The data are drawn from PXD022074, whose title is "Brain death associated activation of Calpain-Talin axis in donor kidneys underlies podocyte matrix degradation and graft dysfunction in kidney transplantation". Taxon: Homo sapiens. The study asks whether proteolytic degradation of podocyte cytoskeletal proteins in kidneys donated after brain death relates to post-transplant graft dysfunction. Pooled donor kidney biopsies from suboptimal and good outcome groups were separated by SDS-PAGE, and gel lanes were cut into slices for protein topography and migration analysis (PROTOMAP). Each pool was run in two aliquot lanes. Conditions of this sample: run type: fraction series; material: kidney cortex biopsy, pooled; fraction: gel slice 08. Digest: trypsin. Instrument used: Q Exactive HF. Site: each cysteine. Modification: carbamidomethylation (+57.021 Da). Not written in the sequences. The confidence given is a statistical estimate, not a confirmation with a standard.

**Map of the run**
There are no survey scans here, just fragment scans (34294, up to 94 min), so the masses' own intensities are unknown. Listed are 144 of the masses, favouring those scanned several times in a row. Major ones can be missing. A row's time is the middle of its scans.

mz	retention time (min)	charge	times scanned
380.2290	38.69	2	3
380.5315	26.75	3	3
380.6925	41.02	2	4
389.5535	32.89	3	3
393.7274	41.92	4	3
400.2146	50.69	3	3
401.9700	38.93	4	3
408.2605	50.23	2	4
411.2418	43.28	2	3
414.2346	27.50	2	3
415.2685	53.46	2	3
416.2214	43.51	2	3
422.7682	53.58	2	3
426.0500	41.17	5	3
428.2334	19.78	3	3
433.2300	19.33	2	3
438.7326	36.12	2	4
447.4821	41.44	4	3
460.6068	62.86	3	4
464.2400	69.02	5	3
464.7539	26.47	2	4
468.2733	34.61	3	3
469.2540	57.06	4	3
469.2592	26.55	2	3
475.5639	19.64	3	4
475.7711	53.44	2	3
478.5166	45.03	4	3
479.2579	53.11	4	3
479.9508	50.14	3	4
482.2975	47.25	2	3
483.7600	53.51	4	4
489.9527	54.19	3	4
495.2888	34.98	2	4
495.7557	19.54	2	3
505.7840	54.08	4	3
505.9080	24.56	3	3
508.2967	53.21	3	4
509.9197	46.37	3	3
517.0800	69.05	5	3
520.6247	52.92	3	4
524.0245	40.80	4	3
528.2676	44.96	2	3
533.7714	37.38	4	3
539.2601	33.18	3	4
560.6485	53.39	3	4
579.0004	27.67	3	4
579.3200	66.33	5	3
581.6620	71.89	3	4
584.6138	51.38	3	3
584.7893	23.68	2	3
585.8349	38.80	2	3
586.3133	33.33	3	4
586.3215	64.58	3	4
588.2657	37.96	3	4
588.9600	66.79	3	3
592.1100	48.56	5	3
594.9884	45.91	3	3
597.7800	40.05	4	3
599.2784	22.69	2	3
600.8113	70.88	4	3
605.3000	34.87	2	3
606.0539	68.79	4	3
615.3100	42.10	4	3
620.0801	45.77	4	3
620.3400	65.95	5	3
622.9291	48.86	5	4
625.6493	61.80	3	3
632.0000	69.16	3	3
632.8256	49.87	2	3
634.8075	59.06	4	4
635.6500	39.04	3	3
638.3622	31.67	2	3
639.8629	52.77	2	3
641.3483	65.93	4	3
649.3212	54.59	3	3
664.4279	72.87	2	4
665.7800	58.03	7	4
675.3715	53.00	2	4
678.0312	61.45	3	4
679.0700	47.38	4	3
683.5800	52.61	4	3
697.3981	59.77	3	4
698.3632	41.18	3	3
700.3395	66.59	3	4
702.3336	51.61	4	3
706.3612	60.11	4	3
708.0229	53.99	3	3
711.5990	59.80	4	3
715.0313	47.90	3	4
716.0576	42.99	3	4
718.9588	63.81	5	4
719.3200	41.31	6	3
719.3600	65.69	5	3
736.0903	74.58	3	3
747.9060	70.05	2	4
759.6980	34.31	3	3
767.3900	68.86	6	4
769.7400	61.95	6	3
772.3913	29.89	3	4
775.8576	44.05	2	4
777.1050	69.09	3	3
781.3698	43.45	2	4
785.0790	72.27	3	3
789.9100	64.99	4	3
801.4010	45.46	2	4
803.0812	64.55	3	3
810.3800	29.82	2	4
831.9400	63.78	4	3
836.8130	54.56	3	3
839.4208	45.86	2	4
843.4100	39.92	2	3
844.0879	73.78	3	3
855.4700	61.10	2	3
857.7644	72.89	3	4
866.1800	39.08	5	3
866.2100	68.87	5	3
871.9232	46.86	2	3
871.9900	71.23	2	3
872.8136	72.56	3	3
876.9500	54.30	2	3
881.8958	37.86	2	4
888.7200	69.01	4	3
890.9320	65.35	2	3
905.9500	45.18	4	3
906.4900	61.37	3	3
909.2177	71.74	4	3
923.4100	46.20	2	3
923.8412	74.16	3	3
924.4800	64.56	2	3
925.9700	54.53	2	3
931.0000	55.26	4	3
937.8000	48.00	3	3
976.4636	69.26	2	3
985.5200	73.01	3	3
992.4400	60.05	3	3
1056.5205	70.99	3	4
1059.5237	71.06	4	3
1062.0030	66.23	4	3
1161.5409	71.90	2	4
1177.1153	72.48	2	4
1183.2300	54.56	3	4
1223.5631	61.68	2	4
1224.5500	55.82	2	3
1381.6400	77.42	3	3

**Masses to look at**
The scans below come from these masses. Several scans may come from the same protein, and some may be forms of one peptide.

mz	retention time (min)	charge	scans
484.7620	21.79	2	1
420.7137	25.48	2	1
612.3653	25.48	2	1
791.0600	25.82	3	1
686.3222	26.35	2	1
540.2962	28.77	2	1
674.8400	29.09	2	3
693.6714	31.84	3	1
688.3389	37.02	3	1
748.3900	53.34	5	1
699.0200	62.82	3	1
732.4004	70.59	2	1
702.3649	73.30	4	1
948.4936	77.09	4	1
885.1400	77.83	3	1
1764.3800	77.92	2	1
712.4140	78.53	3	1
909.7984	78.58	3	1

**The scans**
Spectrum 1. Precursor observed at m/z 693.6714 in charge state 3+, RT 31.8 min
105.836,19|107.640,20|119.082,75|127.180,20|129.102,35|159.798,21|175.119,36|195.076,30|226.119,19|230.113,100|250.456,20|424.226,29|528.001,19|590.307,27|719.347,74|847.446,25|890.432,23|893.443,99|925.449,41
Best hit: TQAEEREM[Oxidation]IQKECAAIR (90%)
Peak identities: 175.12 is y1 | 230.11 is b2 | 424.23 is y7^2 | 590.31 is y5 | 719.35 is y6 | 847.45 is y7 | 893.44 is y15-64^2 | 925.45 is y15^2

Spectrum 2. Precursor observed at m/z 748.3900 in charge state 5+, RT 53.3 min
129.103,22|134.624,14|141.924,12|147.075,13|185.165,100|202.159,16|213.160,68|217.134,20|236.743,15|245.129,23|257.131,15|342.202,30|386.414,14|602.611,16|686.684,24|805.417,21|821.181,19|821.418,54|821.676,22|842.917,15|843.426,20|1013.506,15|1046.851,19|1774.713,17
Best hit: unknown

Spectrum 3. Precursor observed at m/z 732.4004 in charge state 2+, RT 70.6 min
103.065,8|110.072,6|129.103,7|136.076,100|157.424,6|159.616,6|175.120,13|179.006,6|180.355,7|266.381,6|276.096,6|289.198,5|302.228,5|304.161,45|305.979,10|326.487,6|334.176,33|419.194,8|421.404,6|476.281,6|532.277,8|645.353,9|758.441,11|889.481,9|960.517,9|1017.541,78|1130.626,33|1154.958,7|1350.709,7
Best hit: IGYLGAMLLLDER (99%)
Peak identities: 136.08 is Imm-Y | 175.12 is y1 | 304.16 is y2 | 334.18 is b3 | 419.19 is y3 | 532.28 is y4 | 645.35 is y5 | 758.44 is y6 | 889.48 is y7 | 960.52 is y8 | 1017.54 is y9 | 1130.63 is y10 | 1350.71 is y12

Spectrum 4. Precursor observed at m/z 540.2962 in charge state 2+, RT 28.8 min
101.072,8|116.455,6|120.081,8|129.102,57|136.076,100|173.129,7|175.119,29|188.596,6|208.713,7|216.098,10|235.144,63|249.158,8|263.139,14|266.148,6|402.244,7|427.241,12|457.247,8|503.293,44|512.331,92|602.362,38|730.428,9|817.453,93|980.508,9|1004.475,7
Best hit: VYSQVTVQR (99%)
Peak identities: 101.07 is Imm-Q | 136.08 is Imm-Y | 175.12 is y1 | 216.10 is int SQ | 235.14 is a2 | 263.14 is b2 | 402.24 is y3 | 503.29 is y4 | 602.36 is y5 | 730.43 is y6 | 817.45 is y7 | 980.51 is y8

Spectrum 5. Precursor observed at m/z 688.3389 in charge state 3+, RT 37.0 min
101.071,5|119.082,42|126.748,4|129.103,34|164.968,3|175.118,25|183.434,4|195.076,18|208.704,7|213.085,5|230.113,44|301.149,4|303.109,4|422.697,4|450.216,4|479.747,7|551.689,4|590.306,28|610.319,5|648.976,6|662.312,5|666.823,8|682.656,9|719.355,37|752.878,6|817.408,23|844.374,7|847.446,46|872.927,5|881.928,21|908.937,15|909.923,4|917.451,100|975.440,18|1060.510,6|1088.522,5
Compared with scan 1, this peptide measures about 16.00 Da lighter. Shared peaks include scan 1's b2, y1, y5, y6 and y7. Shifted by that mass, divided by the ion's charge: that scan's y15^2 to 917.45.
Best hit: TQAEEREMIQKECAAIR (99%)
Peak identities: 101.07 is Imm-Q | 175.12 is y1 | 213.09 is b2-17 | 230.11 is b2 | 301.15 is b3 | 303.11 is int CAA | 422.70 is b7^2 | 479.75 is y8-17^2 | 590.31 is y5 | 610.32 is y10^2 | 682.66 is precursor-17^3 | 719.36 is y6 | 752.88 is y12^2 | 817.41 is y13^2 | 844.37 is b7 | 847.45 is y7 | 872.93 is y14-18^2 | 881.93 is y14^2 | 908.94 is y15-17^2 | 917.45 is y15^2 | 1060.51 is a9 | 1088.52 is b9

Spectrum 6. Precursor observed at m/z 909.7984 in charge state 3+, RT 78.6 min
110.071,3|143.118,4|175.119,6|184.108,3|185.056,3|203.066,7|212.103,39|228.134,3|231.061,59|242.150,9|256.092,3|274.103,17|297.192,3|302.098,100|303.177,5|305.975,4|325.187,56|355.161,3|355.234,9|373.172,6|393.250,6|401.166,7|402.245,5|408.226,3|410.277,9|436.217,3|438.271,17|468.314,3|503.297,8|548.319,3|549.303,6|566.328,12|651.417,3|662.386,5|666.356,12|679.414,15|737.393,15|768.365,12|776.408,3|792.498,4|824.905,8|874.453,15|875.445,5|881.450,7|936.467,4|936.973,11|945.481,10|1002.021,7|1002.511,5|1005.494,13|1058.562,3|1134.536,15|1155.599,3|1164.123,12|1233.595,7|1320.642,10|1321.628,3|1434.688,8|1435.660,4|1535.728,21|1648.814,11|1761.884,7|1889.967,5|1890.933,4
Best hit: DDAVPNLIQLITNSVEMHAYTVQR (99%)
Peak identities: 110.07 is Imm-H | 175.12 is y1 | 184.11 is int PN-28 | 203.07 is a2 | 212.10 is int PN | 228.13 is int NL | 231.06 is b2 | 242.15 is int IQ | 274.10 is a3 | 302.10 is b3 | 303.18 is y2 | 325.19 is int PNL | 355.23 is int LIQ | 373.17 is a4 | 401.17 is b4 | 402.25 is y3 | 438.27 is int PNLI | 468.31 is int LIQL | 503.30 is y4 | 566.33 is int PNLIQ | 666.36 is y5 | 679.41 is int PNLIQL | 737.39 is y6 | 768.37 is y13^2 | 824.91 is y14^2 | 874.45 is y7 | 881.45 is y15^2 | 936.47 is y16-18^2 | 936.97 is y16-17^2 | 945.48 is y16^2 | 1002.02 is y17^2 | 1005.49 is y8 | 1058.56 is y18^2 | 1134.54 is y9 | 1155.60 is y20-17^2 | 1164.12 is y20^2 | 1233.60 is y10 | 1320.64 is y11 | 1434.69 is y12 | 1535.73 is y13 | 1648.81 is y14 | 1761.88 is y15 | 1889.97 is y16

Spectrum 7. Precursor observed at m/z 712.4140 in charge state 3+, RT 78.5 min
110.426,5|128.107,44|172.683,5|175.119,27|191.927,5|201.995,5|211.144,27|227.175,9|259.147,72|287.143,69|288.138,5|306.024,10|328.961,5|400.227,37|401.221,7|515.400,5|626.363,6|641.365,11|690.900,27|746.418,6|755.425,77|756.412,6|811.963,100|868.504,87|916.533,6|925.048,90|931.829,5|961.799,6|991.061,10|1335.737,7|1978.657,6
Best hit: [Delta:H(2)C(2)]-LM[Oxidation]LLLEVISGERLPKPER (90%)
Peak identities: 175.12 is y1 | 211.14 is int LP | 227.18 is int LL | 259.15 is a2 | 287.14 is b2 | 400.23 is b3 | 626.36 is y5 | 641.37 is y11^2 | 690.90 is y12^2 | 746.42 is y13-18^2 | 755.43 is b6 | 811.96 is y14^2 | 868.50 is y15^2 | 916.53 is b16^2 | 925.05 is y16^2

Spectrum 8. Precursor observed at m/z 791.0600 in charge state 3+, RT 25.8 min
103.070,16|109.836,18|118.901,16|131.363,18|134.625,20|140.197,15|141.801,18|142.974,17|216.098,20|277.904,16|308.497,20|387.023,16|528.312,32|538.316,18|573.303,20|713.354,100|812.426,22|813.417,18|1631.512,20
Best hit: SGAEEQTSKDSPNKVVPEQPSR via the M+1 peak (55%) / something unlisted (45%)
Peak identities: 216.10 is b3 | 713.35 is y6 | 812.43 is y7

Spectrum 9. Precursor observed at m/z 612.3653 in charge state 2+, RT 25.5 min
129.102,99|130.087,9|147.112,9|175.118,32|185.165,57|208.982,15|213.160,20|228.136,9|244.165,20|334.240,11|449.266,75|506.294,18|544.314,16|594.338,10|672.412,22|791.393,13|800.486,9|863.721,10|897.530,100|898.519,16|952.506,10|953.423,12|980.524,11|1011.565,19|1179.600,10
Best hit: VLNPQKQQLR (99%)
Peak identities: 175.12 is y1 | 185.17 is a2 | 213.16 is b2 | 449.27 is y7^2 | 506.29 is y8^2 | 544.31 is y4 | 672.41 is y5 | 800.49 is y6 | 897.53 is y7 | 1011.57 is y8

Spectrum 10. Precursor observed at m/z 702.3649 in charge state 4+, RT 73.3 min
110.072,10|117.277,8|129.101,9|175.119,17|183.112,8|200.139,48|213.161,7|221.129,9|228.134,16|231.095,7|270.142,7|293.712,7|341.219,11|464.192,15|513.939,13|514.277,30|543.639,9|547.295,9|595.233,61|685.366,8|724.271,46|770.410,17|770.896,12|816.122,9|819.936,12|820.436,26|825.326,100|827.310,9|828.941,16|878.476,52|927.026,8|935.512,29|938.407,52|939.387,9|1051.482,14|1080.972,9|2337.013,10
Best hit: NLLNEKNHGVLHTSVVLLTEMCER (90%)
Peak identities: 110.07 is Imm-H | 175.12 is y1 | 200.14 is a2 | 213.16 is int VL | 228.13 is b2 | 231.10 is int TE | 341.22 is b3 | 464.19 is y3 | 595.23 is y4 | 685.37 is b12^2 | 724.27 is y5 | 770.41 is b14-18^2 | 770.90 is b14-17^2 | 819.94 is b15-18^2 | 820.44 is b15-17^2 | 825.33 is y6 | 828.94 is b15^2 | 878.48 is b16^2 | 938.41 is y7 | 1051.48 is y8

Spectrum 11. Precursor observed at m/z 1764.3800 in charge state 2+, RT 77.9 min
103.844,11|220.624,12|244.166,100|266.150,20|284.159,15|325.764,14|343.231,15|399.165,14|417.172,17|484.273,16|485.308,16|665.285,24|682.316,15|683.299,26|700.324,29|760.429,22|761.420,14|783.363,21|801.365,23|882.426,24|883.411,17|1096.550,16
Best hit: SNTNPSVTVITIQASNSTELDMTDFVFQAAVPK via the M+2 peak (50%) / SNTNPSVTVITIQASN[Deamidated]STELDMTDFVFQAAVPK via the M+1 peak (5%) / something unlisted (45%)
Peak identities for the leading candidate: 244.17 is y2 | 266.15 is int PSV-18 | 284.16 is int PSV | 343.23 is y3 | 399.17 is b4-18 | 417.17 is b4 | 484.27 is int PSVTV | 485.31 is y5 | 682.32 is b7-18 | 683.30 is b7-17 | 700.32 is b7 | 760.43 is y7 | 783.36 is b8-18 | 801.37 is b8 | 882.43 is b9-18 | 883.41 is b9-17 | 1096.55 is b11-18

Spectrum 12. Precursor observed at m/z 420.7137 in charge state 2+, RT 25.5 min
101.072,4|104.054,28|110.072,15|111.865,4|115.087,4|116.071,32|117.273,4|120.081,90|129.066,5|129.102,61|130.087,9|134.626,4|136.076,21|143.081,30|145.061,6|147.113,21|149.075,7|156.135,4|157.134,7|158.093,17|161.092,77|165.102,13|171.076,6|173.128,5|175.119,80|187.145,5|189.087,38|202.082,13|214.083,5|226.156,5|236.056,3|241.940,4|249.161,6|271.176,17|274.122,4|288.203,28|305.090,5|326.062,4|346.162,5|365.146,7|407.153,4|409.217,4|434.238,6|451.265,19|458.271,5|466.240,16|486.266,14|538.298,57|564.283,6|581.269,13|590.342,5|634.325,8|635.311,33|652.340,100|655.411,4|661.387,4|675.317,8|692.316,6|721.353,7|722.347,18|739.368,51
Best hit: TSNSYLR (99%)
Peak identities: 136.08 is Imm-Y | 158.09 is y1-17 | 161.09 is a2 | 171.08 is b2-18 | 175.12 is y1 | 189.09 is b2 | 202.08 is int SN | 271.18 is y2-17 | 288.20 is y2 | 365.15 is int NSY | 434.24 is y3-17 | 451.27 is y3 | 538.30 is y4 | 634.33 is y5-18 | 635.31 is y5-17 | 652.34 is y5 | 721.35 is y6-18 | 722.35 is y6-17 | 739.37 is y6

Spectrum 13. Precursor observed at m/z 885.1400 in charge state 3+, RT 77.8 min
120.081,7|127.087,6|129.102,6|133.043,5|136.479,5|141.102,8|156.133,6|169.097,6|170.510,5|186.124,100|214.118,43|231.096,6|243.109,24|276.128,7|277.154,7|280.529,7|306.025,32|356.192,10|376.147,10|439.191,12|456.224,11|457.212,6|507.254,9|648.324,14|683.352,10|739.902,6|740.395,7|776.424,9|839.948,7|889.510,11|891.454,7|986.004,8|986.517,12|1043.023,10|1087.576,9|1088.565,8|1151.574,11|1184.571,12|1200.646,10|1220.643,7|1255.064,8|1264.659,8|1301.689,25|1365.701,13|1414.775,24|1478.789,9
Best hit: NVGNAILYETVLTIM[Oxidation]DIKSESGLR via the M+1 peak (85%) / something unlisted (15%)
Peak identities: 186.12 is a2 | 214.12 is b2 | 231.10 is int ET | 243.11 is int GNA | 277.15 is int LY | 356.19 is int GNAI | 439.19 is b5-17 | 456.22 is b5 | 648.32 is y6 | 683.35 is y12^2 | 739.90 is y13^2 | 776.42 is y7 | 839.95 is y15^2 | 889.51 is y8 | 986.00 is y17^2 | 986.52 is y9-18 | 1087.58 is y10-64 | 1151.57 is y10 | 1264.66 is y11 | 1365.70 is y12 | 1478.79 is y13

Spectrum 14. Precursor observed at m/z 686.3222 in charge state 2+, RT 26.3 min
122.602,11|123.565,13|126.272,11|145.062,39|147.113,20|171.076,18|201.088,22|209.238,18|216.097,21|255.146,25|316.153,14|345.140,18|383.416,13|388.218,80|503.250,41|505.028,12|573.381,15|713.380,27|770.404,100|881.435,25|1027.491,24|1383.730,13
Best hit: SGAEEQGPIDGPSK (99%)
Peak identities: 145.06 is b2 | 147.11 is y1 | 201.09 is int AE | 216.10 is b3 | 345.14 is b4 | 388.22 is y4 | 503.25 is y5 | 713.38 is y7 | 770.40 is y8 | 881.44 is y9-17 | 1027.49 is y10

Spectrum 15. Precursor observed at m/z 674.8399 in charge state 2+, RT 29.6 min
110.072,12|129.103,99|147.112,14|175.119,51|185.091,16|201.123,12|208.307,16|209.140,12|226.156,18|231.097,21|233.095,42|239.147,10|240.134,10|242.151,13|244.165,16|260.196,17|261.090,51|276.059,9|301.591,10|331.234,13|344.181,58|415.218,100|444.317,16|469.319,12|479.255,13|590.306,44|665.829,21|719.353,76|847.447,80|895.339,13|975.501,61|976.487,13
Compared with scan 5, the neutral mass is about 714.33 Da lighter. Shared peaks include scan 5's y1, y5, y6 and y7.
Best hit: EMIQKECAAIR (99%)
Peak identities: 175.12 is y1 | 233.10 is a2 | 242.15 is int IQ | 261.09 is b2 | 415.22 is y7-18^2 | 479.26 is y8-18^2 | 590.31 is y5 | 665.83 is precursor-18^2 | 719.35 is y6 | 847.45 is y7 | 975.50 is y8

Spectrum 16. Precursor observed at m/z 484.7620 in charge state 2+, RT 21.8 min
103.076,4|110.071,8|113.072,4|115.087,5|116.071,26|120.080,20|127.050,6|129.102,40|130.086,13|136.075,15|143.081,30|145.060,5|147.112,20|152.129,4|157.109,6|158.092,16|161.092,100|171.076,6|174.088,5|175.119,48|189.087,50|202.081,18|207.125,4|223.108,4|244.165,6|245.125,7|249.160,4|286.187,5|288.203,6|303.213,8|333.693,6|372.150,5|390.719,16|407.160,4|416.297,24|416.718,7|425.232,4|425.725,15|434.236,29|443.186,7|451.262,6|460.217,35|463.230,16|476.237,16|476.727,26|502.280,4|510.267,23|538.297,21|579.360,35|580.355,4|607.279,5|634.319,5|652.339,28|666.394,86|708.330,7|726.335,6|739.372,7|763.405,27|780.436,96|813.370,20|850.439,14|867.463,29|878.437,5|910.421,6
Against scan 12, this peptide measures about 128.10 Da heavier. Shared peaks include scan 12's b2. Moved by the same mass: scan 12's y1 to 303.21 (y2 here), y2 to 416.30 (y3 here), y3 to 579.36 (y4 here), y4 to 666.39 (y5 here), y5 to 780.44 (y6 here).
Best hit: TSNSYLRK (99%)
Peak identities: 129.10 is y1-18 | 130.09 is y1-17 | 136.08 is Imm-Y | 147.11 is y1 | 161.09 is a2 | 171.08 is b2-18 | 174.09 is int SN-28 | 189.09 is b2 | 202.08 is int SN | 286.19 is y2-17 | 303.21 is y2 | 372.15 is b4-18 | 390.72 is y6^2 | 416.30 is y3 | 425.23 is y7-18^2 | 425.73 is y7-17^2 | 434.24 is y7^2 | 579.36 is y4 | 666.39 is y5 | 763.41 is y6-17 | 780.44 is y6 | 850.44 is y7-17 | 867.46 is y7
Probable co-eluting peptide: RSTDFTSR [z=2] - 175.12 is y1 | 460.22 is b4 | 510.27 is y4 | 607.28 is b5 | 708.33 is b6 | 726.34 is y6 | 813.37 is y7

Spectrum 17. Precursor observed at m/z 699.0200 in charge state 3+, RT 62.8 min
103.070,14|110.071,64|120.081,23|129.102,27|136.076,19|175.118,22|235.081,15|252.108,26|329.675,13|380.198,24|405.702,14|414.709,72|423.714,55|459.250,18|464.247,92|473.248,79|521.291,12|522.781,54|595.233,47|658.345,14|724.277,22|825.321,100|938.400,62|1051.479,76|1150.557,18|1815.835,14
Against scan 10, this peptide measures about 711.39 Da lighter. Shared peaks include that scan's y1, y4, y5, y6, y7 and y8. Moved by the same mass, divided by the ion's charge: that scan's b12^2 to 329.68 (b6^2 here), b15^2 to 473.25 (b9^2 here), b16^2 to 522.78 (b10^2 here).
Best hit: NHGVLHTSVVLLTEMCER (99%)
Peak identities: 110.07 is Imm-H | 175.12 is y1 | 235.08 is b2-17 | 252.11 is b2 | 329.68 is b6^2 | 380.20 is b7^2 | 414.71 is b8-18^2 | 423.71 is b8^2 | 464.25 is b9-18^2 | 473.25 is b9^2 | 522.78 is b10^2 | 595.23 is y4 | 658.35 is b6 | 724.28 is y5 | 825.32 is y6 | 938.40 is y7 | 1051.48 is y8 | 1150.56 is y9

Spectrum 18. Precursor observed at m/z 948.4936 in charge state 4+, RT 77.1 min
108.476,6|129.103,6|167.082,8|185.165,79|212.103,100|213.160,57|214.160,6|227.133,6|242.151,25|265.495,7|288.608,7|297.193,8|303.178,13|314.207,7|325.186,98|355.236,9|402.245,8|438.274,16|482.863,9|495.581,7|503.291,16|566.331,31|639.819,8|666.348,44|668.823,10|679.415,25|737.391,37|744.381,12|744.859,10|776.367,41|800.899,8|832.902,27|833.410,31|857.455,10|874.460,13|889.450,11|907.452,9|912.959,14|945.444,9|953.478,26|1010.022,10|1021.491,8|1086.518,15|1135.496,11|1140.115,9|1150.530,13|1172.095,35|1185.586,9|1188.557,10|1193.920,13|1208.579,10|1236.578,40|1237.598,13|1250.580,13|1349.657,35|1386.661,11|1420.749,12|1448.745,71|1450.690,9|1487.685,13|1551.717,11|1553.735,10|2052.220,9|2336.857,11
Compared with scan 6, the neutral mass is about 1063.57 Da heavier. Shared peaks include that scan's y2, y3, y4, y5, y6 and y7.
Best hit: VLTTAGSYVRDDAVPNLIQLITNSVEM[Oxidation]HAYTVQR (99%)
Peak identities: 185.17 is a2 | 212.10 is int PN | 213.16 is b2 | 242.15 is int IQ | 303.18 is y2 | 314.21 is b3 | 325.19 is int PNL | 355.24 is int LIQ | 402.25 is y3 | 438.27 is int PNLI | 503.29 is y4 | 566.33 is int PNLIQ | 639.82 is b12^2 | 666.35 is y5 | 668.82 is y11^2 | 679.42 is int PNLIQL | 737.39 is y6 | 776.37 is y13^2 | 832.90 is y14^2 | 833.41 is y14^2 isotope | 874.46 is y7 | 889.45 is y15^2 | 953.48 is y16^2 | 1010.02 is y17^2 | 1021.49 is y8 | 1140.12 is y20-64^2 | 1150.53 is y9 | 1172.10 is y20^2 | 1349.66 is b13 | 1420.75 is a14 | 1448.75 is b14 | 1450.69 is y12 | 1551.72 is y13

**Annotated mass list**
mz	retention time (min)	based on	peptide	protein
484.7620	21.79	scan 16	TSNSYLRK	AP1G1
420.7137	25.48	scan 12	TSNSYLR	AP1G1
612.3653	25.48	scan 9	VLNPQKQQLR	AP1G1
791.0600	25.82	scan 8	SGAEEQTSKDSPNKVVPEQPSR via the M+1 peak (uncertain)	TGOLN2, if the peptide is right
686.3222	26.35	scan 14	SGAEEQGPIDGPSK	TGOLN2
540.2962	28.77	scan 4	VYSQVTVQR	EPS8L1
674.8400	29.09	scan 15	EMIQKECAAIR	AP1G1
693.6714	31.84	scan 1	TQAEEREM[Oxidation]IQKECAAIR	AP1G1
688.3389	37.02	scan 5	TQAEEREMIQKECAAIR	AP1G1
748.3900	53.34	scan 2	unassigned	-
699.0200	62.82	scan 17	NHGVLHTSVVLLTEMCER	AP1G1
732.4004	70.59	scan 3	IGYLGAMLLLDER	AP1G1
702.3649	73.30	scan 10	NLLNEKNHGVLHTSVVLLTEMCER	AP1G1
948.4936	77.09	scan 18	VLTTAGSYVRDDAVPNLIQLITNSVEM[Oxidation]HAYTVQR	AP1G1
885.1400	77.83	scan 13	NVGNAILYETVLTIM[Oxidation]DIKSESGLR via the M+1 peak	AP1G1
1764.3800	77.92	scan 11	SNTNPSVTVITIQASNSTELDMTDFVFQAAVPK via the M+2 peak (only a guess)	AP1G1, if the peptide is right
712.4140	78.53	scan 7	[Delta:H(2)C(2)]-LM[Oxidation]LLLEVISGERLPKPER	ACTN4
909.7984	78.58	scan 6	DDAVPNLIQLITNSVEMHAYTVQR	AP1G1

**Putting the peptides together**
- Scans 1, 3, 5, 6, 9, 10, 12, 13, 15, 16, 17 and 18: 11 peptides of AP-1 complex subunit gamma-1 (AP1G1, O43747). These scans cover residues 19-35, 84-96, 148-155, 181-204, 283-306, 425-458 and 784-793 of its 822 residues. Scan 11 may belong here too.